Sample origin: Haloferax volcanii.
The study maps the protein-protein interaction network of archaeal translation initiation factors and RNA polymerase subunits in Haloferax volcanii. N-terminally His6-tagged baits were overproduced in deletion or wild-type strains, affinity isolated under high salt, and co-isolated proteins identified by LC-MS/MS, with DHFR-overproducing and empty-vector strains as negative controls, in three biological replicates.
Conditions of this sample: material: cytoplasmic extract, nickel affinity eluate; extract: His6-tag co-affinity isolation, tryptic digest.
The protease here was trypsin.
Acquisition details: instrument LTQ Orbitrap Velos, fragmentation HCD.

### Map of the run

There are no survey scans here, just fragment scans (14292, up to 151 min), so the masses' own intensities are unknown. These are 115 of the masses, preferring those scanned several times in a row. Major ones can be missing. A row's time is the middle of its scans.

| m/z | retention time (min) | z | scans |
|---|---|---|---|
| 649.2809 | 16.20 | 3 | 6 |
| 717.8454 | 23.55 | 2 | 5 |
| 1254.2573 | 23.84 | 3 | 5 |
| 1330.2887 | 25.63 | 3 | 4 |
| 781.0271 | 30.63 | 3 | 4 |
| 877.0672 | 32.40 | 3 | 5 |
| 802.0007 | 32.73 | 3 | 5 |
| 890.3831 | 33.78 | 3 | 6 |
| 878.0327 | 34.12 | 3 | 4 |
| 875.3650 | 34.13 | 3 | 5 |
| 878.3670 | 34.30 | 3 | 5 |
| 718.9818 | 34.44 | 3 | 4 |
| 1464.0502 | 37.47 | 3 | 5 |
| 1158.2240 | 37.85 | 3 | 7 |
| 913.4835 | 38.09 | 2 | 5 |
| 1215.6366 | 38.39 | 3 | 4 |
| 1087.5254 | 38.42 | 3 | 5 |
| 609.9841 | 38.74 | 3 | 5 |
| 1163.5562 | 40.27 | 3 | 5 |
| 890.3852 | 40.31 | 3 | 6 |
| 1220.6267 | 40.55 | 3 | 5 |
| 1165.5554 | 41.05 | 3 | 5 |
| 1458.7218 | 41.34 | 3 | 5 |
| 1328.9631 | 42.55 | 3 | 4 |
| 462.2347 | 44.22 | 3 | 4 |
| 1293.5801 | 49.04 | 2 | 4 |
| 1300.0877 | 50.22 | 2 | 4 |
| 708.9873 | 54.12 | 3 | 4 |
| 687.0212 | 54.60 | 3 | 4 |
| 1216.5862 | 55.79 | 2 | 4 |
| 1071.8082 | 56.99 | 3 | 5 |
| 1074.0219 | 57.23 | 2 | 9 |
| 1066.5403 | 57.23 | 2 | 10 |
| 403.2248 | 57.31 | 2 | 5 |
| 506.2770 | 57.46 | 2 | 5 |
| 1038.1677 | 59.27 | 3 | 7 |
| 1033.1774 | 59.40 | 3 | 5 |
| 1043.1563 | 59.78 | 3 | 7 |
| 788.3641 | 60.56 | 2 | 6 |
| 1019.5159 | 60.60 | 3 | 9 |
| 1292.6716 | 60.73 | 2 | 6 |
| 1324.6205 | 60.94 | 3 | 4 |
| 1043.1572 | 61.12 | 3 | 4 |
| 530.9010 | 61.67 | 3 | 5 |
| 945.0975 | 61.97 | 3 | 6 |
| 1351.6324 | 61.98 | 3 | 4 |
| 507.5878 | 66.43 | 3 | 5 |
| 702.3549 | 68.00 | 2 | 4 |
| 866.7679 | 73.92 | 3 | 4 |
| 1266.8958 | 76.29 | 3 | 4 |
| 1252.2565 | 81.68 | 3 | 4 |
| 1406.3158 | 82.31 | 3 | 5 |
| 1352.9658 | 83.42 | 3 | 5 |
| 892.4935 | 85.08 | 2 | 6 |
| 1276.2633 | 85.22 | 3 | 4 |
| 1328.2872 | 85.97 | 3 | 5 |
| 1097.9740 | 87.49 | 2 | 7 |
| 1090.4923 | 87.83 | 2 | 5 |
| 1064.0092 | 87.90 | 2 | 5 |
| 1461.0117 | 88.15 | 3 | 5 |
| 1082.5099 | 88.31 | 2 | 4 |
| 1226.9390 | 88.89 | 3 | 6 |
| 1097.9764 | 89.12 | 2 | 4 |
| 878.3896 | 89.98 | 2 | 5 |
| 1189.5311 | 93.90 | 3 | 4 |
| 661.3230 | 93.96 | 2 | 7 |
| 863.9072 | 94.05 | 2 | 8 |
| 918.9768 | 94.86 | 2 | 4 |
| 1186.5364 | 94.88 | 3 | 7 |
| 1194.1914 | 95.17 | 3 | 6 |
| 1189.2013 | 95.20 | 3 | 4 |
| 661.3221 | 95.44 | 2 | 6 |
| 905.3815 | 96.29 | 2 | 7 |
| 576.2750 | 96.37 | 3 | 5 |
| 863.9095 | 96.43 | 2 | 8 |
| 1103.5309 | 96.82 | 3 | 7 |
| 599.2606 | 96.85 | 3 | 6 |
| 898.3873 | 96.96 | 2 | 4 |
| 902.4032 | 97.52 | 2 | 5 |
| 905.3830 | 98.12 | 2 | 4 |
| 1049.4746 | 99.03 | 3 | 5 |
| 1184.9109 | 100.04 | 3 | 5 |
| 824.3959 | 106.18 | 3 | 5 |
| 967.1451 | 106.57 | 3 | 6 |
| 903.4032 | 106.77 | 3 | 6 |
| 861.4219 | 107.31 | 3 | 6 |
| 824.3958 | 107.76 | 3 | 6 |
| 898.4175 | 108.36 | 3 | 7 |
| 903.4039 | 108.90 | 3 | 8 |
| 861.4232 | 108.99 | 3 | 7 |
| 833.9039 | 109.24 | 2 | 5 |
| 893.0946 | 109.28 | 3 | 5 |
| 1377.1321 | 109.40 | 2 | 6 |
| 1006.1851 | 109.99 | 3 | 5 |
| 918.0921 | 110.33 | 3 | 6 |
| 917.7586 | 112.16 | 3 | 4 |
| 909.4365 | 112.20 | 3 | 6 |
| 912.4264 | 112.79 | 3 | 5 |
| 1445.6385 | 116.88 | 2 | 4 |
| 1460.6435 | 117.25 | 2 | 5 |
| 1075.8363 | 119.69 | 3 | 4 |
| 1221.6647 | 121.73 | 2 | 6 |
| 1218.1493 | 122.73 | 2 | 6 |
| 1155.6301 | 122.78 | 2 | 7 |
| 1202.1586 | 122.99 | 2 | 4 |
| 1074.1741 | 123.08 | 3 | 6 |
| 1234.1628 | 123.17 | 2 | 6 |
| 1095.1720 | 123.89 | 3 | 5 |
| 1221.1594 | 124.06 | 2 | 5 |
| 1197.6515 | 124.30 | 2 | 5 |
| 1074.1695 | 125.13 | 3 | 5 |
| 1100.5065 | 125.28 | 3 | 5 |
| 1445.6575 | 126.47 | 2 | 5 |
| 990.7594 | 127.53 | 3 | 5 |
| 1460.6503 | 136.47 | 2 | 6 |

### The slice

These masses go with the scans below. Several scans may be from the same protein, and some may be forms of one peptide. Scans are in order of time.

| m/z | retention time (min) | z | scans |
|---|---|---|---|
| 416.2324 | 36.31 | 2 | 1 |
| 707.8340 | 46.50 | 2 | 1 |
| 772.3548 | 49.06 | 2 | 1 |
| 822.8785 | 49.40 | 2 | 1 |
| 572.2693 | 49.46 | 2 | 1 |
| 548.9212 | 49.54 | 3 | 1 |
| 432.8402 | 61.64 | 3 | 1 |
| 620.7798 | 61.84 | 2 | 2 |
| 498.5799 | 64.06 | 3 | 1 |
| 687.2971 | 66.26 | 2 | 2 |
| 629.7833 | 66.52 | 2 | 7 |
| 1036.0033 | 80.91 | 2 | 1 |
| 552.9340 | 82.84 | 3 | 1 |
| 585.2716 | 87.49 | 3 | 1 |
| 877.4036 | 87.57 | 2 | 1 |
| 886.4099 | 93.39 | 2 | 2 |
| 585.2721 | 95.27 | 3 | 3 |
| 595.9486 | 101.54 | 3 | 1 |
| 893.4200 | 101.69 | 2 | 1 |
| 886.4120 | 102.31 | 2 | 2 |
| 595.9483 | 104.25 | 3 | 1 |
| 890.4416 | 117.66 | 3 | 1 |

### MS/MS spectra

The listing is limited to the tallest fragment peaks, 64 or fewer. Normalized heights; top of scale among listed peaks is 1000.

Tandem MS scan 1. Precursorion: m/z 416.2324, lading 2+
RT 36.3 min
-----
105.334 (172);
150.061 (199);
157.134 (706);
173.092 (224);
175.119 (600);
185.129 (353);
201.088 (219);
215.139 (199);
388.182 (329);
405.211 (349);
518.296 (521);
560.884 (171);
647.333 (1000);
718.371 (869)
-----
Assignments:
| m/z | ion |
|---|---|
| 175.119 | y1 |
| 405.211 | y3 |
| 518.296 | y4 |
| 647.333 | y5 |
| 718.371 | y6 |
| 185.129 | b2 |
| 388.182 | y3-NH3 |
| 157.134 | a2 |
| 173.092 | internal AE-CO |
| 201.088 | internal AE |
| 215.139 | internal LT |
First choice: LAELTER
Probability correct: 99%
Next best: none close
Protein: Translation initiation factor eIF-2B (FQA18_04565, A0A6C0UW22)

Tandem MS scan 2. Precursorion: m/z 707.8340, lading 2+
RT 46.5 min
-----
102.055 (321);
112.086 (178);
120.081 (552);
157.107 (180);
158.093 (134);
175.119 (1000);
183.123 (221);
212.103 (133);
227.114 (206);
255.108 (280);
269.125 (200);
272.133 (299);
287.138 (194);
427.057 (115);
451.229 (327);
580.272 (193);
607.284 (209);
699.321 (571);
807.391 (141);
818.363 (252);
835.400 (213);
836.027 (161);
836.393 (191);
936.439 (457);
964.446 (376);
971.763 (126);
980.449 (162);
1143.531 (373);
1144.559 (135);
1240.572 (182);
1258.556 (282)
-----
Assignments:
| m/z | ion |
|---|---|
| 175.119 | y1 |
| 451.229 | y3 |
| 580.272 | y4 |
| 1143.531 | y9 |
| 1258.556 | y10 |
| 272.133 | b2 |
| 607.284 | b5 |
| 835.400 | b7 |
| 964.446 | b8 |
| 157.107 | y1-H2O |
| 158.093 | y1-NH3 |
| 287.138 | y2-NH3 |
| 255.108 | b2-NH3 |
| 818.363 | b7-NH3 |
| 936.439 | a8 |
| 699.321 | precursor-NH3++ |
| 102.055 | E immonium |
| 112.086 | R-NH3 immonium |
| 120.081 | F immonium |
First choice: RDYATVEEFER
Probability correct: 99%
Next best: none close
Protein: Translation initiation factor eIF-2B (FQA18_04565, A0A6C0UW22)

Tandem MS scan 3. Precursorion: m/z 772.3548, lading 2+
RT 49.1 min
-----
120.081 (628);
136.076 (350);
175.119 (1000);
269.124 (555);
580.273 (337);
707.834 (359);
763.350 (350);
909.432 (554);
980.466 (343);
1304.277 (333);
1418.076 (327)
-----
Assignments:
| m/z | ion |
|---|---|
| 175.119 | y1 |
| 580.273 | y4 |
| 909.432 | y7 |
| 980.466 | y8 |
| 707.834 | y11++ |
| 269.124 | b2-NH3 |
| 763.350 | precursor-H2O++ |
| 120.081 | F immonium |
| 136.076 | Y immonium |
First choice: ERDYATVEEFER
Probability correct: 90%
Next best: none close
Protein: Translation initiation factor eIF-2B (FQA18_04565, A0A6C0UW22)

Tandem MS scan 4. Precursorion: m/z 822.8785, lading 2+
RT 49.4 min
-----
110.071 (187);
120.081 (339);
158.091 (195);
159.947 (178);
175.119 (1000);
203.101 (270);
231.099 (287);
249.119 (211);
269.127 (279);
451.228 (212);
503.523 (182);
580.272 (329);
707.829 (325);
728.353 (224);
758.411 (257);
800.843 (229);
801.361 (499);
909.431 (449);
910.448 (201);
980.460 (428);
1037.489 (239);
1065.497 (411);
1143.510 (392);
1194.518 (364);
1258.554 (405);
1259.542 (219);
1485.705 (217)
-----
Against scan 3, this peptide measures about 101.05 Da heavier. Shared peaks include that scan's y1, y4, y7, y8 and y11++.
Assignments:
| m/z | ion |
|---|---|
| 175.119 | y1 |
| 451.228 | y3 |
| 580.272 | y4 |
| 909.431 | y7 |
| 980.460 | y8 |
| 1143.510 | y9 |
| 1258.554 | y10 |
| 707.829 | y11++ |
| 231.099 | b2 |
| 1065.497 | b9 |
| 1194.518 | b10 |
| 158.091 | y1-NH3 |
| 203.101 | a2 |
| 1037.489 | a9 |
| 120.081 | F immonium |
First choice: TERDYATVEEFER
Probability correct: 99%
Next best: none close
Protein: Translation initiation factor eIF-2B (FQA18_04565, A0A6C0UW22)

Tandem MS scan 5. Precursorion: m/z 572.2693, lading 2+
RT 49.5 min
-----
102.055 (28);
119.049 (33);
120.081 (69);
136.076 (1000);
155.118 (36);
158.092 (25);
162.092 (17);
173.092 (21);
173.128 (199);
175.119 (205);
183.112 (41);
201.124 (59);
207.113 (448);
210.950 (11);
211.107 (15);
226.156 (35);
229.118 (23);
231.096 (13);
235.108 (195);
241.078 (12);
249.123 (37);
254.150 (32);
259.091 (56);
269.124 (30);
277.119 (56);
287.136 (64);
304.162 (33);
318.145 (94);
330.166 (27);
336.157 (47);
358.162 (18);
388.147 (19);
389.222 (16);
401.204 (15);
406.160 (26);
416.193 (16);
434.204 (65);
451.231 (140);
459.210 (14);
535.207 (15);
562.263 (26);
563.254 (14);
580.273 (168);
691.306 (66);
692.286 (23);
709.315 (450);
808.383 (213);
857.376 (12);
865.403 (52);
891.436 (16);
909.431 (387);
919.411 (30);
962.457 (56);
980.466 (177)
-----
Compared with scan 2, this peptide measures about 271.13 Da lighter. Recurring here: scan 2's y1, y3 and y4. Moved by the same mass: that scan's b5 to 336.157 (b3 here).
Assignments:
| m/z | ion |
|---|---|
| 175.119 | y1 |
| 304.162 | y2 |
| 451.231 | y3 |
| 580.273 | y4 |
| 709.315 | y5 |
| 808.383 | y6 |
| 909.431 | y7 |
| 980.466 | y8 |
| 235.108 | b2 |
| 336.157 | b3 |
| 158.092 | y1-NH3 |
| 287.136 | y2-NH3 |
| 434.204 | y3-NH3 |
| 562.263 | y4-H2O |
| 691.306 | y5-H2O |
| 692.286 | y5-NH3 |
| 962.457 | y8-H2O |
| 318.145 | b3-H2O |
| 207.113 | a2 |
| 173.092 | internal AT |
| 173.128 | internal TV-CO |
| 183.112 | internal TV-H2O |
| 201.124 | internal TV |
| 211.107 | internal VE-H2O |
| 229.118 | internal VE |
| 231.096 | internal EE-CO |
| 249.123 | internal EF-CO |
| 259.091 | internal EE |
| 277.119 | internal EF |
| 330.166 | internal TVE |
| 358.162 | internal VEE |
| 401.204 | internal ATVE |
| 406.160 | internal EEF |
| 459.210 | internal TVEE |
| 535.207 | internal EEFE |
| 102.055 | E immonium |
| 120.081 | F immonium |
| 136.076 | Y immonium |
First choice: YATVEEFER
Probability correct: 99%
Next best: none close
Protein: Translation initiation factor eIF-2B (FQA18_04565, A0A6C0UW22)

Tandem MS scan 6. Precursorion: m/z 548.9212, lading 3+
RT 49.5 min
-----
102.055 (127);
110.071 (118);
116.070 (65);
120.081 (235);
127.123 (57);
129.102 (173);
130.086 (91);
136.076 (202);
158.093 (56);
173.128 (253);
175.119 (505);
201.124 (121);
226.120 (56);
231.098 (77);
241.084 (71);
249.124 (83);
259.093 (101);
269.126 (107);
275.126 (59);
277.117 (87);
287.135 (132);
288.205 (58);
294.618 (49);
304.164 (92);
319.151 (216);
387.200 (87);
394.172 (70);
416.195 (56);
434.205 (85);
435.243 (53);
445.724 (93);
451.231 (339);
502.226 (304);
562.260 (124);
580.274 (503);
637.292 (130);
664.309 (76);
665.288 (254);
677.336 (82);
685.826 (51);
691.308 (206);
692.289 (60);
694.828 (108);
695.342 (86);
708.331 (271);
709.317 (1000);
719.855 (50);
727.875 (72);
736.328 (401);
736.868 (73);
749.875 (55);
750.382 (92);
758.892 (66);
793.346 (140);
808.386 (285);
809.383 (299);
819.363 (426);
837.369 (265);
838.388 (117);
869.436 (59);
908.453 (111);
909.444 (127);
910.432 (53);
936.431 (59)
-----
Same neutral mass as scan 4, at another charge and at about the same time. Recurring here: that scan's b2, y1, y3, y4 and y7.
Assignments:
| m/z | ion |
|---|---|
| 175.119 | y1 |
| 304.164 | y2 |
| 451.231 | y3 |
| 226.120 | y3++ |
| 580.274 | y4 |
| 709.317 | y5 |
| 808.386 | y6 |
| 909.444 | y7 |
| 231.098 | b2 |
| 387.200 | b3 |
| 502.226 | b4 |
| 665.288 | b5 |
| 736.328 | b6 |
| 837.369 | b7 |
| 158.093 | y1-NH3 |
| 287.135 | y2-NH3 |
| 434.205 | y3-NH3 |
| 562.260 | y4-H2O |
| 691.308 | y5-H2O |
| 692.289 | y5-NH3 |
| 819.363 | b7-H2O |
| 637.292 | a5 |
| 708.331 | a6 |
| 809.383 | a7 |
| 173.128 | internal TV-CO |
| 201.124 | internal TV |
| 241.084 | internal EE-H2O |
| 249.124 | internal EF-CO |
| 259.093 | internal EE |
| 277.117 | internal EF |
| 102.055 | E immonium |
| 120.081 | F immonium |
| 136.076 | Y immonium |
First choice: TERDYATVEEFER
Probability correct: 99%
Next best: none close
Protein: Translation initiation factor eIF-2B (FQA18_04565, A0A6C0UW22)

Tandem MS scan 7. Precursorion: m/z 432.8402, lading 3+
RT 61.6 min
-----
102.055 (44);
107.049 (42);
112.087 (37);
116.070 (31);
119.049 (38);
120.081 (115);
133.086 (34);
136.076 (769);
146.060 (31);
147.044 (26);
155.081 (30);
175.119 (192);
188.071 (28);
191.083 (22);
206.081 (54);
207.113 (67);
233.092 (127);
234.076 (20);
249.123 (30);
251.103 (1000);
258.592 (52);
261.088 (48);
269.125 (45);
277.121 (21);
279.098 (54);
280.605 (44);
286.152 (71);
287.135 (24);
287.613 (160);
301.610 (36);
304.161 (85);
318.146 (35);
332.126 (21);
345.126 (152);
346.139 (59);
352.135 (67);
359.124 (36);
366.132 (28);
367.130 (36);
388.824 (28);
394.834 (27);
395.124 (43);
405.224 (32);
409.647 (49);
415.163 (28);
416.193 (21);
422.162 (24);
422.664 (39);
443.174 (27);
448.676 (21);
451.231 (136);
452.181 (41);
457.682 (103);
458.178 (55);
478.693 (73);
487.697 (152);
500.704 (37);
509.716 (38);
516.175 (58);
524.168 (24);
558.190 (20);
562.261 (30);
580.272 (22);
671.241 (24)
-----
Against scan 2, the neutral mass is about 118.15 Da lighter. Shared peaks include scan 2's y1, y3 and y4.
Assignments:
| m/z | ion |
|---|---|
| 175.119 | y1 |
| 304.161 | y2 |
| 451.231 | y3 |
| 580.272 | y4 |
| 509.716 | y8++ |
| 279.098 | b2 |
| 286.152 | y2-H2O |
| 287.135 | y2-NH3 |
| 562.261 | y4-H2O |
| 500.704 | y8-H2O++ |
| 261.088 | b2-H2O |
| 332.126 | b3-H2O |
| 251.103 | a2 |
| 249.123 | internal EF-CO |
| 277.121 | internal EF |
| 102.055 | E immonium |
| 112.087 | R-NH3 immonium |
| 120.081 | F immonium |
| 136.076 | Y immonium |
First choice: DYATVEEFER, carrying a calcium ion in place of two protons (+37.947 Da) at an undetermined site
Probability correct: 90%
Next best: none close
Protein: Translation initiation factor eIF-2B (FQA18_04565, A0A6C0UW22)

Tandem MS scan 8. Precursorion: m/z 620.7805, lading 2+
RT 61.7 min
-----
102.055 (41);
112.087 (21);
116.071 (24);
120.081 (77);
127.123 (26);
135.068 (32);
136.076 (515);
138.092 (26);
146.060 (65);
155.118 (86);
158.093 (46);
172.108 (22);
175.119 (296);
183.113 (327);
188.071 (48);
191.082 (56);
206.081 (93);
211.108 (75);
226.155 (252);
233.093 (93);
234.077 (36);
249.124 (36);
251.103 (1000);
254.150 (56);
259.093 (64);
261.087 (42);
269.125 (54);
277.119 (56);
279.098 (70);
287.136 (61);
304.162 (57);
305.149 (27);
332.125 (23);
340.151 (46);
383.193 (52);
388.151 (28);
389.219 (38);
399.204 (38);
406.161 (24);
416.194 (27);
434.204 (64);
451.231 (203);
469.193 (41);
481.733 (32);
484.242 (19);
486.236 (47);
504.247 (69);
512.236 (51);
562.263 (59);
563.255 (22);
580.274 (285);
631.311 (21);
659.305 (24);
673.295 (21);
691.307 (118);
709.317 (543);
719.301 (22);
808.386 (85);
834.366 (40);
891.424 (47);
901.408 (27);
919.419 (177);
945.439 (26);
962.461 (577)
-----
Relative to scan 7, the neutral mass is about 55.95 Da lighter. Recurring here: scan 7's b2, y1, y2, y3 and y4. Shifted by that mass, divided by the ion's charge: that scan's y8++ to 481.733.
Assignments:
| m/z | ion |
|---|---|
| 175.119 | y1 |
| 304.162 | y2 |
| 451.231 | y3 |
| 580.274 | y4 |
| 709.317 | y5 |
| 808.386 | y6 |
| 891.424 | y7 |
| 962.461 | y8 |
| 481.733 | y8++ |
| 279.098 | b2 |
| 158.093 | y1-NH3 |
| 287.136 | y2-NH3 |
| 434.204 | y3-NH3 |
| 562.263 | y4-H2O |
| 691.307 | y5-H2O |
| 945.439 | y8-NH3 |
| 261.087 | b2-H2O |
| 332.125 | b3-H2O |
| 251.103 | a2 |
| 155.118 | internal T[-18.0106]V-CO |
| 183.113 | internal T[-18.0106]V |
| 249.124 | internal EF-CO |
| 254.150 | internal AT[-18.0106]V |
| 259.093 | internal EE |
| 277.119 | internal EF |
| 383.193 | internal AT[-18.0106]VE |
| 388.151 | internal EEF-H2O |
| 406.161 | internal EEF |
| 102.055 | E immonium |
| 112.087 | R-NH3 immonium |
| 120.081 | F immonium |
| 136.076 | Y immonium |
First choice: DYAT[-18.0106]VEEFER
Probability correct: 90%
Next best: none close
Protein: Translation initiation factor eIF-2B (FQA18_04565, A0A6C0UW22)

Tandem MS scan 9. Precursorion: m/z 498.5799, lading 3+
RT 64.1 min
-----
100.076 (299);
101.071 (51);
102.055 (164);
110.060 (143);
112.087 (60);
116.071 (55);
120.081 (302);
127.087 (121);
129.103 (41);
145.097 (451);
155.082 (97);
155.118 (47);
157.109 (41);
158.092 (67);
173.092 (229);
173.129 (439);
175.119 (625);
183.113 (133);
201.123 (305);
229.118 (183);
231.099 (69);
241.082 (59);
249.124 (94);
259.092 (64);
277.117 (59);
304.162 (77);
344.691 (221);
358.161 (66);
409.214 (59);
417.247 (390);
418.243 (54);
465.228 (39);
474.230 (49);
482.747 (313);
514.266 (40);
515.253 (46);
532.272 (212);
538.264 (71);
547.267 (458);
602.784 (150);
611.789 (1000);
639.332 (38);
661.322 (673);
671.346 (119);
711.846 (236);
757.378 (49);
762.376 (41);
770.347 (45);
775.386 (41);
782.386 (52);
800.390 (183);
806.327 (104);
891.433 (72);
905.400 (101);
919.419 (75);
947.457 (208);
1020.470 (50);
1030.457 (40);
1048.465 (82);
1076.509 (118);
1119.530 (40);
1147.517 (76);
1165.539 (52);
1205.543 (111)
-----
Assignments:
| m/z | ion |
|---|---|
| 175.119 | y1 |
| 304.162 | y2 |
| 417.247 | y3 |
| 532.272 | y4 |
| 344.691 | y5++ |
| 409.214 | y6++ |
| 482.747 | y7++ |
| 547.267 | y8++ |
| 611.789 | y9++ |
| 661.322 | y10++ |
| 711.846 | y11++ |
| 173.092 | b2 |
| 157.109 | y1-H2O |
| 158.092 | y1-NH3 |
| 514.266 | y4-H2O |
| 671.346 | y5-NH3 |
| 800.390 | y6-NH3 |
| 947.457 | y7-NH3 |
| 474.230 | y7-NH3++ |
| 1076.509 | y8-NH3 |
| 538.264 | y8-H2O++ |
| 1205.543 | y9-NH3 |
| 602.784 | y9-H2O++ |
| 155.082 | b2-H2O |
| 145.097 | a2 |
| 173.129 | internal TV-CO |
| 183.113 | internal TV-H2O |
| 201.123 | internal TV |
| 229.118 | internal VE |
| 231.099 | internal EE-CO |
| 241.082 | internal EE-H2O |
| 249.124 | internal EF-CO |
| 259.092 | internal EE |
| 277.117 | internal EF |
| 358.161 | internal VEE |
| 102.055 | E immonium |
| 112.087 | R-NH3 immonium |
| 120.081 | F immonium |
First choice: ATVEEFERDLER
Probability correct: 99%
Next best: none close
Protein: Translation initiation factor eIF-2B (FQA18_04565, A0A6C0UW22)

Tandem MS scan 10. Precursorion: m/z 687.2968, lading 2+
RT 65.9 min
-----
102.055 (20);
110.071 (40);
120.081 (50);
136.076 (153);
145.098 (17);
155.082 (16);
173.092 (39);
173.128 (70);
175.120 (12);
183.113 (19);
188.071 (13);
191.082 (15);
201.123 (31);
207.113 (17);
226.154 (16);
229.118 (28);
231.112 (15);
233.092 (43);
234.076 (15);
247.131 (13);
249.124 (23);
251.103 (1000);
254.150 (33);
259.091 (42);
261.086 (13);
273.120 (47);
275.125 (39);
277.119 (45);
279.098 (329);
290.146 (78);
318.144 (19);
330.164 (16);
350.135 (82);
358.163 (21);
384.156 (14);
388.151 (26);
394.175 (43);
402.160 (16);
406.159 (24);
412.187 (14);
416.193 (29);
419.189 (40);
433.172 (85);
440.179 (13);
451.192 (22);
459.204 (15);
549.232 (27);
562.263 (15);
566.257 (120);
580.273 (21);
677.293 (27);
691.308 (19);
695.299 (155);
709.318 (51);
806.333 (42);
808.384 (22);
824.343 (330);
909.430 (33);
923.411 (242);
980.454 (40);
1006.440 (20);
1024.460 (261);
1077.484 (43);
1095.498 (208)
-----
Compared with scan 8, the neutral mass is about 133.03 Da heavier. Recurring here: that scan's b2. Shifted by that mass: scan 8's y7 to 1024.460 (y8 here), y8 to 1095.498 (y9 here).
Assignments:
| m/z | ion |
|---|---|
| 290.146 | y2 |
| 419.189 | y3 |
| 566.257 | y4 |
| 695.299 | y5 |
| 824.343 | y6 |
| 923.411 | y7 |
| 1024.460 | y8 |
| 1095.498 | y9 |
| 279.098 | b2 |
| 350.135 | b3 |
| 273.120 | y2-NH3 |
| 402.160 | y3-NH3 |
| 549.232 | y4-NH3 |
| 677.293 | y5-H2O |
| 806.333 | y6-H2O |
| 1006.440 | y8-H2O |
| 1077.484 | y9-H2O |
| 261.086 | b2-H2O |
| 433.172 | b4-H2O |
| 251.103 | a2 |
| 145.098 | internal AT-CO |
| 155.082 | internal AT-H2O |
| 173.092 | internal AT |
| 173.128 | internal TV-CO |
| 183.113 | internal TV-H2O |
| 201.123 | internal TV |
| 229.118 | internal VE |
| 249.124 | internal EF-CO |
| 259.091 | internal EE |
| 277.119 | internal EF |
| 330.164 | internal TVE |
| 358.163 | internal VEE |
| 388.151 | internal EEF-H2O |
| 406.159 | internal EEF |
| 562.263 | internal EFER |
| 102.055 | E immonium |
| 120.081 | F immonium |
| 136.076 | Y immonium |
First choice: DYATVEEFERD
Probability correct: 99%
Next best: none close
Protein: Translation initiation factor eIF-2B (FQA18_04565, A0A6C0UW22)

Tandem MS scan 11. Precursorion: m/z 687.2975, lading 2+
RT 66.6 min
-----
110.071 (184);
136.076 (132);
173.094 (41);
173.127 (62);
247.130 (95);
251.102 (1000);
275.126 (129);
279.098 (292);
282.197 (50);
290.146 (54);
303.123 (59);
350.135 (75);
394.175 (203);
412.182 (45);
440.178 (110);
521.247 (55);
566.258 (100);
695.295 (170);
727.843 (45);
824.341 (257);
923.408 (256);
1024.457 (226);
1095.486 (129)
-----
The same precursor as scan 10. Recurring here: that scan's b3, y2, y4, y5, y6, y7, y8 and y9.
Assignments:
| m/z | ion |
|---|---|
| 290.146 | y2 |
| 566.258 | y4 |
| 695.295 | y5 |
| 824.341 | y6 |
| 923.408 | y7 |
| 1024.457 | y8 |
| 1095.486 | y9 |
| 279.098 | b2 |
| 350.135 | b3 |
| 251.102 | a2 |
| 136.076 | Y immonium |
First choice: DYATVEEFERD
Probability correct: 99%
Next best: none close
Protein: Translation initiation factor eIF-2B (FQA18_04565, A0A6C0UW22)

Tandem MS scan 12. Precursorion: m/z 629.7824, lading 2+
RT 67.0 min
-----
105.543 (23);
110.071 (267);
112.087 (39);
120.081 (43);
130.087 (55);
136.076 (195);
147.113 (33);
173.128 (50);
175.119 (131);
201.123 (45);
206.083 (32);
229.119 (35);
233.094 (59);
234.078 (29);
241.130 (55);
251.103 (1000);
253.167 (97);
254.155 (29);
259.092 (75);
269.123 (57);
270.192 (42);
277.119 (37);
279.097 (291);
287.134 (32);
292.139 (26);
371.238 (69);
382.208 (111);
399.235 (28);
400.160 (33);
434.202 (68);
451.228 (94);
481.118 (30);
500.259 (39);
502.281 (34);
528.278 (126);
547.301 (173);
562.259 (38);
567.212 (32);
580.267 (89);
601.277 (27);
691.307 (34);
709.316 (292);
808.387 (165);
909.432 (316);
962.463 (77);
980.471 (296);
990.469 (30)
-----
Compared with scan 8, this peptide measures about 18.00 Da heavier. Recurring here: scan 8's b2, y1, y3, y4, y5 and y6. Moved by the same mass: that scan's y7 to 909.432, y8 to 980.471.
Assignments:
| m/z | ion |
|---|---|
| 175.119 | y1 |
| 451.228 | y3 |
| 580.267 | y4 |
| 709.316 | y5 |
| 808.387 | y6 |
| 909.432 | y7 |
| 980.471 | y8 |
| 279.097 | b2 |
| 287.134 | y2-NH3 |
| 434.202 | y3-NH3 |
| 562.259 | y4-H2O |
| 691.307 | y5-H2O |
| 962.463 | y8-H2O |
| 251.103 | a2 |
| 173.128 | internal TV-CO |
| 201.123 | internal TV |
| 229.119 | internal VE |
| 259.092 | internal EE |
| 277.119 | internal EF |
| 112.087 | R-NH3 immonium |
| 120.081 | F immonium |
| 136.076 | Y immonium |
First choice: DYATVEEFER
Probability correct: 99%
Next best: none close
Protein: Translation initiation factor eIF-2B (FQA18_04565, A0A6C0UW22)

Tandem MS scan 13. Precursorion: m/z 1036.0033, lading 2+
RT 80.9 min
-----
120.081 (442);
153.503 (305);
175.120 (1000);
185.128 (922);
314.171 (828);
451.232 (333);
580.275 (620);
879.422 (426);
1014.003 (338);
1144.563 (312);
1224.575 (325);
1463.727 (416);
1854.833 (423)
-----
Compared with scan 4, this peptide measures about 426.25 Da heavier. Recurring here: scan 4's y1, y3 and y4.
Assignments:
| m/z | ion |
|---|---|
| 175.120 | y1 |
| 451.232 | y3 |
| 580.275 | y4 |
| 879.422 | y14++ |
| 185.128 | b2 |
| 314.171 | b3 |
| 1144.563 | b10-H2O |
| 120.081 | F immonium |
First choice: LAELTERDYATVEEFER
Probability correct: 90%
Next best: none close
Protein: Translation initiation factor eIF-2B (FQA18_04565, A0A6C0UW22)

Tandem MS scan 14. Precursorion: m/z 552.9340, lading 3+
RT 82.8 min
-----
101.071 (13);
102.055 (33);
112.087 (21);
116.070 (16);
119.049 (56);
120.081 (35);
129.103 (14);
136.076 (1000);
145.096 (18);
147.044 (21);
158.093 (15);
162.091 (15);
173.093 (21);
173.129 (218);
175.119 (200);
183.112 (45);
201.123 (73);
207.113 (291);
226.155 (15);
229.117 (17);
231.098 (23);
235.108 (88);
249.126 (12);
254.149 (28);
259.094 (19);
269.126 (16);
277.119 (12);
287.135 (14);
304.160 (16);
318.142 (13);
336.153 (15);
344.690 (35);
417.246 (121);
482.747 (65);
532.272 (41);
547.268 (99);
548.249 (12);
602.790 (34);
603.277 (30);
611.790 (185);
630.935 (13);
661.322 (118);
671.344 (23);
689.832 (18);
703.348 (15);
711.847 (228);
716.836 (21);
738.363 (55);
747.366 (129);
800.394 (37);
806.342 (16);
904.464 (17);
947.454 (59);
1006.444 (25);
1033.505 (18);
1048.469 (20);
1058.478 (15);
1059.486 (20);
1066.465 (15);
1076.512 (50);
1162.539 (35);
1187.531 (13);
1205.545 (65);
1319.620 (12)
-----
Compared with scan 9, this peptide measures about 163.06 Da heavier. The peaks in common include that scan's y3, y4, y5++, y7++, y8++, y9++, y10++ and y11++. Moved by the same mass: scan 9's b2 to 336.153 (b3 here).
Assignments:
| m/z | ion |
|---|---|
| 175.119 | y1 |
| 304.160 | y2 |
| 417.246 | y3 |
| 532.272 | y4 |
| 344.690 | y5++ |
| 482.747 | y7++ |
| 547.268 | y8++ |
| 611.790 | y9++ |
| 661.322 | y10++ |
| 711.847 | y11++ |
| 747.366 | y12++ |
| 235.108 | b2 |
| 336.153 | b3 |
| 158.093 | y1-NH3 |
| 287.135 | y2-NH3 |
| 671.344 | y5-NH3 |
| 800.394 | y6-NH3 |
| 947.454 | y7-NH3 |
| 1205.545 | y9-NH3 |
| 603.277 | y9-NH3++ |
| 738.363 | y12-H2O++ |
| 318.142 | b3-H2O |
| 207.113 | a2 |
| 145.096 | internal AT-CO |
| 173.093 | internal AT |
| 173.129 | internal TV-CO |
| 183.112 | internal TV-H2O |
| 201.123 | internal TV |
| 229.117 | internal VE |
| 231.098 | internal EE-CO |
| 259.094 | internal EE |
| 277.119 | internal EF |
| 548.249 | internal FERD |
| 102.055 | E immonium |
| 112.087 | R-NH3 immonium |
| 120.081 | F immonium |
| 136.076 | Y immonium |
First choice: YATVEEFERDLER
Probability correct: 99%
Next best: none close
Protein: Translation initiation factor eIF-2B (FQA18_04565, A0A6C0UW22)

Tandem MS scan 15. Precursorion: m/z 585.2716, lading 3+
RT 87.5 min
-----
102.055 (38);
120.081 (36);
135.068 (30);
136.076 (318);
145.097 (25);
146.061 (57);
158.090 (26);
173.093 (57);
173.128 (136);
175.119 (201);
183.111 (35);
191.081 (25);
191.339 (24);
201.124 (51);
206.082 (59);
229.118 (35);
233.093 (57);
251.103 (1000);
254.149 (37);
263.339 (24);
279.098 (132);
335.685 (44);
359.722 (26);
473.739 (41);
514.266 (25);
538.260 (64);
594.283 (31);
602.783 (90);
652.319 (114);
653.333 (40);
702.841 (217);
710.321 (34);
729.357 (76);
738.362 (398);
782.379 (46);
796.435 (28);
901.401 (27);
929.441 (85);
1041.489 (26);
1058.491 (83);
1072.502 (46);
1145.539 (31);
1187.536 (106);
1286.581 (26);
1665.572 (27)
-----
Compared with scan 8, the neutral mass is about 513.25 Da heavier. Shared peaks include scan 8's b2 and y1. Shifted by that mass, divided by the ion's charge: scan 8's y8++ to 738.362 (y12++ here).
Assignments:
| m/z | ion |
|---|---|
| 175.119 | y1 |
| 514.266 | y4 |
| 335.685 | y5++ |
| 473.739 | y7++ |
| 538.260 | y8++ |
| 602.783 | y9++ |
| 652.319 | y10++ |
| 702.841 | y11++ |
| 738.362 | y12++ |
| 279.098 | b2 |
| 158.090 | y1-NH3 |
| 653.333 | y5-NH3 |
| 782.379 | y6-NH3 |
| 929.441 | y7-NH3 |
| 1058.491 | y8-NH3 |
| 1187.536 | y9-NH3 |
| 729.357 | y12-H2O++ |
| 251.103 | a2 |
| 145.097 | internal AT-CO |
| 173.093 | internal AT |
| 173.128 | internal TV-CO |
| 183.111 | internal TV-H2O |
| 201.124 | internal TV |
| 229.118 | internal VE |
| 102.055 | E immonium |
| 120.081 | F immonium |
| 136.076 | Y immonium |
First choice: DYATVEEFERD[-18.0106]LER
Probability correct: 65%
Next best: DYATVEEFERDLE[-18.0106]R (confidence 25%)
The fragments leave the site open.
Protein: Translation initiation factor eIF-2B (FQA18_04565, A0A6C0UW22)

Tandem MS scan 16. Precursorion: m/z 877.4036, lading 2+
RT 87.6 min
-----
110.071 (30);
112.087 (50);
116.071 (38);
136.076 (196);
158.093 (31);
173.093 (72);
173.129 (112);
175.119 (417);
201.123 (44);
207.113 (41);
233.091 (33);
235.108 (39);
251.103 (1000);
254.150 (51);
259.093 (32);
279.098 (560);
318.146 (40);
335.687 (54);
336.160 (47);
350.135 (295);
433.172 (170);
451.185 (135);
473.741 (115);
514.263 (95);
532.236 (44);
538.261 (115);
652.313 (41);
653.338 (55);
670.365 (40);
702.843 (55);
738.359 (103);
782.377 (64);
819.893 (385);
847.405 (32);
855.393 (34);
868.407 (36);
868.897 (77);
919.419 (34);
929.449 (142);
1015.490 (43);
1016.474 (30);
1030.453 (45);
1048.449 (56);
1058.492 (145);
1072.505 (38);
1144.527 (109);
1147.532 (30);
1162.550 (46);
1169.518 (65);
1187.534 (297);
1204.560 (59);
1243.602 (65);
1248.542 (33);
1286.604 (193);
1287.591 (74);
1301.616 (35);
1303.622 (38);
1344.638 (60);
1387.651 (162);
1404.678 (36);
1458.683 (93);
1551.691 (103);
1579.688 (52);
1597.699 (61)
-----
Relative to scan 8, this peptide measures about 513.25 Da heavier. Shared peaks include that scan's b2 and y1. Shifted by that mass, divided by the ion's charge: scan 8's y7 to 1404.678 (y11 here), y8++ to 738.359 (y12++ here).
Assignments:
| m/z | ion |
|---|---|
| 175.119 | y1 |
| 514.263 | y4 |
| 670.365 | y5 |
| 473.741 | y7++ |
| 538.261 | y8++ |
| 1204.560 | y9 |
| 1303.622 | y10 |
| 652.313 | y10++ |
| 1404.678 | y11 |
| 702.843 | y11++ |
| 738.359 | y12++ |
| 819.893 | y13++ |
| 279.098 | b2 |
| 350.135 | b3 |
| 451.185 | b4 |
| 1579.688 | b13 |
| 158.093 | y1-NH3 |
| 653.338 | y5-NH3 |
| 782.377 | y6-NH3 |
| 929.449 | y7-NH3 |
| 1058.492 | y8-NH3 |
| 1187.534 | y9-NH3 |
| 1286.604 | y10-NH3 |
| 1387.651 | y11-NH3 |
| 1458.683 | y12-NH3 |
| 433.172 | b4-H2O |
| 532.236 | b5-H2O |
| 251.103 | a2 |
| 1551.691 | a13 |
| 868.407 | precursor-H2O++ |
| 868.897 | precursor-NH3++ |
| 173.093 | internal AT |
| 173.129 | internal TV-CO |
| 201.123 | internal TV |
| 207.113 | internal YA-CO |
| 235.108 | internal YA |
| 259.093 | internal EE |
| 112.087 | R-NH3 immonium |
| 136.076 | Y immonium |
First choice: DYATVEEFERD[-18.0106]LER
Probability correct: 65%
Next best: DYATVEEFERDLE[-18.0106]R (confidence 25%)
The fragments leave the site open.
Protein: Translation initiation factor eIF-2B (FQA18_04565, A0A6C0UW22)

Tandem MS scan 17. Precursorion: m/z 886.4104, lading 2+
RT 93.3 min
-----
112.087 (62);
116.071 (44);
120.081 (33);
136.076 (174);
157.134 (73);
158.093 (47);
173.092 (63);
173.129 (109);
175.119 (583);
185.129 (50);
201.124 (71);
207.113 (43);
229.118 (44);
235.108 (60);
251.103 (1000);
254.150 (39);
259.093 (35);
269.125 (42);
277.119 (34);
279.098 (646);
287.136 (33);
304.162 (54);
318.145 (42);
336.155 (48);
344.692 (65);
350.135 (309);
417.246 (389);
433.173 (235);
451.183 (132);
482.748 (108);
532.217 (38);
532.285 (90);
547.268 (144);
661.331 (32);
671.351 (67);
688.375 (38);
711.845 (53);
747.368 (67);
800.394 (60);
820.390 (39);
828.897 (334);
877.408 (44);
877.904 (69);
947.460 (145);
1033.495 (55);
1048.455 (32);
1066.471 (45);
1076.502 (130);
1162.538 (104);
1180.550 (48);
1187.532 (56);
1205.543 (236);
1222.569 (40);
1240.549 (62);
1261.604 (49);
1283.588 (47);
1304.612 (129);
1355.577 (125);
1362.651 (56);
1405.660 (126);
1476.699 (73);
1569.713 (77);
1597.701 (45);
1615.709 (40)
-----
Compared with scan 14, this peptide measures about 115.03 Da heavier. Shared peaks include scan 14's y1, y2, y3, y7++, y8++, y11++ and y12++. Shifted by that mass: that scan's b2 to 350.135 (b3 here), b3 to 451.183 (b4 here).
Assignments:
| m/z | ion |
|---|---|
| 175.119 | y1 |
| 304.162 | y2 |
| 417.246 | y3 |
| 688.375 | y5 |
| 482.748 | y7++ |
| 547.268 | y8++ |
| 1222.569 | y9 |
| 711.845 | y11++ |
| 747.368 | y12++ |
| 828.897 | y13++ |
| 279.098 | b2 |
| 350.135 | b3 |
| 451.183 | b4 |
| 1240.549 | b10 |
| 1355.577 | b11 |
| 1597.701 | b13 |
| 158.093 | y1-NH3 |
| 287.136 | y2-NH3 |
| 671.351 | y5-NH3 |
| 800.394 | y6-NH3 |
| 947.460 | y7-NH3 |
| 1076.502 | y8-NH3 |
| 1205.543 | y9-NH3 |
| 1304.612 | y10-NH3 |
| 1405.660 | y11-NH3 |
| 1476.699 | y12-NH3 |
| 820.390 | y13-NH3++ |
| 433.173 | b4-H2O |
| 251.103 | a2 |
| 1569.713 | a13 |
| 877.408 | precursor-H2O++ |
| 877.904 | precursor-NH3++ |
| 173.092 | internal AT |
| 173.129 | internal TV-CO |
| 201.124 | internal TV |
| 207.113 | internal YA-CO |
| 229.118 | internal VE |
| 235.108 | internal YA |
| 259.093 | internal EE |
| 277.119 | internal EF |
| 318.145 | internal YAT-H2O |
| 336.155 | internal YAT |
| 112.087 | R-NH3 immonium |
| 120.081 | F immonium |
| 136.076 | Y immonium |
First choice: DYATVEEFERDLER
Probability correct: 99%
Next best: none close
Protein: Translation initiation factor eIF-2B (FQA18_04565, A0A6C0UW22)

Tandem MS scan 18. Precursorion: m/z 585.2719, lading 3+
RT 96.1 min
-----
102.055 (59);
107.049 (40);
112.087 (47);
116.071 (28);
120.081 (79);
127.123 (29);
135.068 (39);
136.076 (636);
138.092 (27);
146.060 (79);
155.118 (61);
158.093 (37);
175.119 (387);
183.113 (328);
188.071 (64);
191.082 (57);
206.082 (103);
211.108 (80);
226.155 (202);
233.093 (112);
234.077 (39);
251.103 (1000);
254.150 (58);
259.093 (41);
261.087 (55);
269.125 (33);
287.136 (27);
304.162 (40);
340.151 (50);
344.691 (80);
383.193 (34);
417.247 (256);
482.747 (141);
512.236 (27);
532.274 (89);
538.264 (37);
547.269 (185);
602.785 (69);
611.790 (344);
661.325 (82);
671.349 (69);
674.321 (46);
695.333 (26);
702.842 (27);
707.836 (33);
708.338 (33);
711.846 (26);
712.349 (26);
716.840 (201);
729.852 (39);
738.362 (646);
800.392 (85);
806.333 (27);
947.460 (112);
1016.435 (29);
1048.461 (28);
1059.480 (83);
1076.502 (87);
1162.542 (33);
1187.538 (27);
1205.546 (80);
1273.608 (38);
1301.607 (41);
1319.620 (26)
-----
Assignments: nothing assigned
First choice: none found

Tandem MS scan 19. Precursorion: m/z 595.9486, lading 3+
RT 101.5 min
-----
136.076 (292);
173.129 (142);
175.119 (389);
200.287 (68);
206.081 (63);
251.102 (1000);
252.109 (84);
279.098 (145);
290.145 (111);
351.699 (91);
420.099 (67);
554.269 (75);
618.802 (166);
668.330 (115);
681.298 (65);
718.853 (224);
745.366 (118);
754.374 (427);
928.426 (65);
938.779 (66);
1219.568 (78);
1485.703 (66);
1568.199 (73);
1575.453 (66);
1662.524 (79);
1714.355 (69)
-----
Assignments:
| m/z | ion |
|---|---|
| 175.119 | y1 |
| 351.699 | y5++ |
| 618.802 | y9++ |
| 668.330 | y10++ |
| 718.853 | y11++ |
| 754.374 | y12++ |
| 279.098 | b2 |
| 1219.568 | y9-NH3 |
| 745.366 | y12-H2O++ |
| 251.102 | a2 |
| 136.076 | Y immonium |
First choice: DYATVEEFERDLE[+14.0157]R
Probability correct: 30%
Next best: DYATVEEFERD[+14.0157]LER (confidence 25%); DYATVEEFER[+14.0157]DLER (confidence 15%); DYATVEE[+14.0157]FERDLER (confidence 5%)
The fragments leave the site open.
Protein: Translation initiation factor eIF-2B (FQA18_04565, A0A6C0UW22), if the peptide is right

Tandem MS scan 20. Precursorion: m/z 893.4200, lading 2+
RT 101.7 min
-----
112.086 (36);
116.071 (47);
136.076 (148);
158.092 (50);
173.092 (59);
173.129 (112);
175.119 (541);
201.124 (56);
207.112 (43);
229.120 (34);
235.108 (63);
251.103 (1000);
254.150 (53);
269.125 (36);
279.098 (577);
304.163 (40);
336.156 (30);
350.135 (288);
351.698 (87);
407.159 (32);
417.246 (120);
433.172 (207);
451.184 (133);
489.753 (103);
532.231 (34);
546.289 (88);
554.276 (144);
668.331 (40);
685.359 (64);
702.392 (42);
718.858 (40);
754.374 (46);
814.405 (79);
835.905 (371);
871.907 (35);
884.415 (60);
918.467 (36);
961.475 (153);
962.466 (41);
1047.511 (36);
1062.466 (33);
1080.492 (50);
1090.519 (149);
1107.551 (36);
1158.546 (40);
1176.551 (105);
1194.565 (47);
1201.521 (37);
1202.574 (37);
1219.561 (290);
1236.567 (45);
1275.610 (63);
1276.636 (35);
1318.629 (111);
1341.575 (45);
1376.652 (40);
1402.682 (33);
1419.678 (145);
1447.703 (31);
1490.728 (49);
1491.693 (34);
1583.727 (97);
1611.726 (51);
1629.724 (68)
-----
Assignments: nothing assigned
First choice: unknown

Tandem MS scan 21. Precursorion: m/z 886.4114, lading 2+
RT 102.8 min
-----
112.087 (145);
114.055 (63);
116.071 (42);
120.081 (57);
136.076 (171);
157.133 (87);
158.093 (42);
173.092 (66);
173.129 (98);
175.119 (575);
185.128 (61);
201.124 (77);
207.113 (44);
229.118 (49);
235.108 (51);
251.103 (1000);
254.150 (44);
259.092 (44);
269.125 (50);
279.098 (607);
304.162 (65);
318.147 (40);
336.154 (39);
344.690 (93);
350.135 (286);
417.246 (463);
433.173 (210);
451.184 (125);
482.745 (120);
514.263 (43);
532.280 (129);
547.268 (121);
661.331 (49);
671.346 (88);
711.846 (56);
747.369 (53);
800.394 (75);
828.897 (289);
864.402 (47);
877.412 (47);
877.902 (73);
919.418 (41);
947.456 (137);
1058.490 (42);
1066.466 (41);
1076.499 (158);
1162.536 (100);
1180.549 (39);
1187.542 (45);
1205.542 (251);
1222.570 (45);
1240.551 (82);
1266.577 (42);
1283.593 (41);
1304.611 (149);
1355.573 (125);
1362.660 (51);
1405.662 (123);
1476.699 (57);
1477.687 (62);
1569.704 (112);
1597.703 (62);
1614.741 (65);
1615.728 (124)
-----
The same precursor as scan 17, but 9 min later. Shared peaks include scan 17's y2, y3, y7++, y8++, y9, y11++, y12++ and y13++.
Assignments:
| m/z | ion |
|---|---|
| 175.119 | y1 |
| 304.162 | y2 |
| 417.246 | y3 |
| 482.745 | y7++ |
| 547.268 | y8++ |
| 1222.570 | y9 |
| 711.846 | y11++ |
| 747.369 | y12++ |
| 828.897 | y13++ |
| 279.098 | b2 |
| 350.135 | b3 |
| 451.184 | b4 |
| 1240.551 | b10 |
| 1355.573 | b11 |
| 1597.703 | b13 |
| 158.093 | y1-NH3 |
| 514.263 | y4-H2O |
| 671.346 | y5-NH3 |
| 800.394 | y6-NH3 |
| 947.456 | y7-NH3 |
| 1076.499 | y8-NH3 |
| 1205.542 | y9-NH3 |
| 1304.611 | y10-NH3 |
| 1405.662 | y11-NH3 |
| 1476.699 | y12-NH3 |
| 433.173 | b4-H2O |
| 251.103 | a2 |
| 1569.704 | a13 |
| 877.412 | precursor-H2O++ |
| 877.902 | precursor-NH3++ |
| 173.092 | internal AT |
| 173.129 | internal TV-CO |
| 201.124 | internal TV |
| 207.113 | internal YA-CO |
| 229.118 | internal VE |
| 235.108 | internal YA |
| 259.092 | internal EE |
| 318.147 | internal YAT-H2O |
| 336.154 | internal YAT |
| 112.087 | R-NH3 immonium |
| 120.081 | F immonium |
| 136.076 | Y immonium |
First choice: DYATVEEFERDLER
Probability correct: 99%
Next best: none close
Protein: Translation initiation factor eIF-2B (FQA18_04565, A0A6C0UW22)

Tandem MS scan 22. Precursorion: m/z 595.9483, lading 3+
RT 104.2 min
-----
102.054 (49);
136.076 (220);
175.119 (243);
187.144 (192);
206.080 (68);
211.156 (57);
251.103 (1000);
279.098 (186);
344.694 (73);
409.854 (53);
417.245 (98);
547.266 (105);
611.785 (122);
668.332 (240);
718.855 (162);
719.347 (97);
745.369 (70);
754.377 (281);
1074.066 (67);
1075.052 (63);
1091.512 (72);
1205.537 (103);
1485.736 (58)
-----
Assignments:
| m/z | ion |
|---|---|
| 175.119 | y1 |
| 417.245 | y3 |
| 344.694 | y5++ |
| 547.266 | y8++ |
| 668.332 | y10++ |
| 718.855 | y11++ |
| 754.377 | y12++ |
| 279.098 | b2 |
| 745.369 | y12-H2O++ |
| 251.103 | a2 |
| 102.054 | E immonium |
| 136.076 | Y immonium |
First choice: DYATVE[+14.0157]EFERDLER
Probability correct: 45%
Next best: none close
Protein: Translation initiation factor eIF-2B (FQA18_04565, A0A6C0UW22), if the peptide is right

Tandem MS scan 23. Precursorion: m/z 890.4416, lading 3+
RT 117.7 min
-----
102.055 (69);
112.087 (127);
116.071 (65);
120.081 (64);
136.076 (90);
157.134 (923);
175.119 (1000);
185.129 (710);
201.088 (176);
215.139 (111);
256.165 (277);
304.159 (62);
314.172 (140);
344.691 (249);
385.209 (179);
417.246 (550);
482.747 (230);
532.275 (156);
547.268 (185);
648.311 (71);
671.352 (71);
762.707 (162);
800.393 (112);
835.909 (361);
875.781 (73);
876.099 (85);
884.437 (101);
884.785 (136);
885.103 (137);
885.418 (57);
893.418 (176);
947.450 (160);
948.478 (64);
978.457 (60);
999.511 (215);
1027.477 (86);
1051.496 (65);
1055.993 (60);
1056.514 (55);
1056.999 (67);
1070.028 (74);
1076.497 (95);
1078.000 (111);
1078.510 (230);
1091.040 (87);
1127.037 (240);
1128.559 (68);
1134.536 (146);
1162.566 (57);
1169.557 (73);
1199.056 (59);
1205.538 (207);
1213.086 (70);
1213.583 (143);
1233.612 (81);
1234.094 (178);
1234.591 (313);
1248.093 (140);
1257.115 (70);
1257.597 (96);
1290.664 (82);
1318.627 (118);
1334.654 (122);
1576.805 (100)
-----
Against scan 21, this peptide measures about 897.49 Da heavier. Recurring here: that scan's y1, y2, y3, y7++ and y8++.
Assignments:
| m/z | ion |
|---|---|
| 175.119 | y1 |
| 304.159 | y2 |
| 417.246 | y3 |
| 532.275 | y4 |
| 344.691 | y5++ |
| 482.747 | y7++ |
| 547.268 | y8++ |
| 835.909 | y13++ |
| 893.418 | y14++ |
| 185.129 | b2 |
| 256.165 | b3 |
| 385.209 | b4 |
| 999.511 | b9 |
| 1162.566 | b10 |
| 1233.612 | b11 |
| 1334.654 | b12 |
| 1127.037 | b19++ |
| 1248.093 | b21++ |
| 671.352 | y5-NH3 |
| 800.393 | y6-NH3 |
| 947.450 | y7-NH3 |
| 1076.497 | y8-NH3 |
| 1318.627 | y10-NH3 |
| 1027.477 | y16-NH3++ |
| 1078.000 | y17-NH3++ |
| 1134.536 | y18-NH3++ |
| 1199.056 | y19-NH3++ |
| 1234.094 | y20-H2O++ |
| 1234.591 | y20-NH3++ |
| 157.134 | a2 |
| 884.437 | precursor-H2O+++ |
| 201.088 | internal AE |
| 215.139 | internal LT |
| 314.172 | internal LAE |
| 102.055 | E immonium |
| 112.087 | R-NH3 immonium |
| 120.081 | F immonium |
| 136.076 | Y immonium |
| 1078.510 | y17-NH3++ M+1 |
First choice: ALAELTERDYATVE[+14.0157]EFERDLER
Probability correct: 80%
Next best: none close
Protein: Translation initiation factor eIF-2B (FQA18_04565, A0A6C0UW22), if the peptide is right

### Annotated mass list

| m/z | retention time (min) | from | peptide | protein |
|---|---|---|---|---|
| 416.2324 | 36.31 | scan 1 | LAELTER | Translation initiation factor eIF-2B (A0A6C0UW22) |
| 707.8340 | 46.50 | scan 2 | RDYATVEEFER | Translation initiation factor eIF-2B (A0A6C0UW22) |
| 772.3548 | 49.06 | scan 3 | ERDYATVEEFER | Translation initiation factor eIF-2B (A0A6C0UW22) |
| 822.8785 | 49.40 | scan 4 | TERDYATVEEFER | Translation initiation factor eIF-2B (A0A6C0UW22) |
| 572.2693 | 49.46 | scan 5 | YATVEEFER | Translation initiation factor eIF-2B (A0A6C0UW22) |
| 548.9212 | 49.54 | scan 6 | TERDYATVEEFER | Translation initiation factor eIF-2B (A0A6C0UW22) |
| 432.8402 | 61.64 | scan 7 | DYATVEEFER and a calcium ion in place of two protons (+37.947 Da), position not fixed by the fragments | Translation initiation factor eIF-2B (A0A6C0UW22) |
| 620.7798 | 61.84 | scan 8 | DYAT[-18.0106]VEEFER | Translation initiation factor eIF-2B (A0A6C0UW22) |
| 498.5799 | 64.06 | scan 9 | ATVEEFERDLER | Translation initiation factor eIF-2B (A0A6C0UW22) |
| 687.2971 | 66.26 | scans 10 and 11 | DYATVEEFERD | Translation initiation factor eIF-2B (A0A6C0UW22) |
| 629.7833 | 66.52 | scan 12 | DYATVEEFER | Translation initiation factor eIF-2B (A0A6C0UW22) |
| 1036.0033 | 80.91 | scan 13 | LAELTERDYATVEEFER | Translation initiation factor eIF-2B (A0A6C0UW22) |
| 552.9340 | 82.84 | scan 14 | YATVEEFERDLER | Translation initiation factor eIF-2B (A0A6C0UW22) |
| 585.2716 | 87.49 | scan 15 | DYATVEEFERD[-18.0106]LER (site uncertain) | Translation initiation factor eIF-2B (A0A6C0UW22) |
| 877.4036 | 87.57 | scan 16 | DYATVEEFERD[-18.0106]LER (site uncertain) | Translation initiation factor eIF-2B (A0A6C0UW22) |
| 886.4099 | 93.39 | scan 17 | DYATVEEFERDLER | Translation initiation factor eIF-2B (A0A6C0UW22) |
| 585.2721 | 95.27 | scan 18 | no label | - |
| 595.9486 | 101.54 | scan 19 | DYATVEEFERDLE[+14.0157]R (only a guess) | Translation initiation factor eIF-2B (A0A6C0UW22), if the peptide is right |
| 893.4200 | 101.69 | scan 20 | no label | - |
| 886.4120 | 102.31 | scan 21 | DYATVEEFERDLER | Translation initiation factor eIF-2B (A0A6C0UW22) |
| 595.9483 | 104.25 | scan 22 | DYATVE[+14.0157]EFERDLER (only a guess) | Translation initiation factor eIF-2B (A0A6C0UW22), if the peptide is right |
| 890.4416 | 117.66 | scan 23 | ALAELTERDYATVE[+14.0157]EFERDLER (uncertain) | Translation initiation factor eIF-2B (A0A6C0UW22), if the peptide is right |

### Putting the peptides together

- Scans 1, 2, 3, 4, 5, 6, 7, 8, 9, 10, 11, 12, 13, 14, 15, 16, 17 and 21: 11 peptides of Translation initiation factor eIF-2B (FQA18_04565, A0A6C0UW22). These scans cover residues 28-48 of its 282 residues. Scans 19, 22 and 23 may belong here too.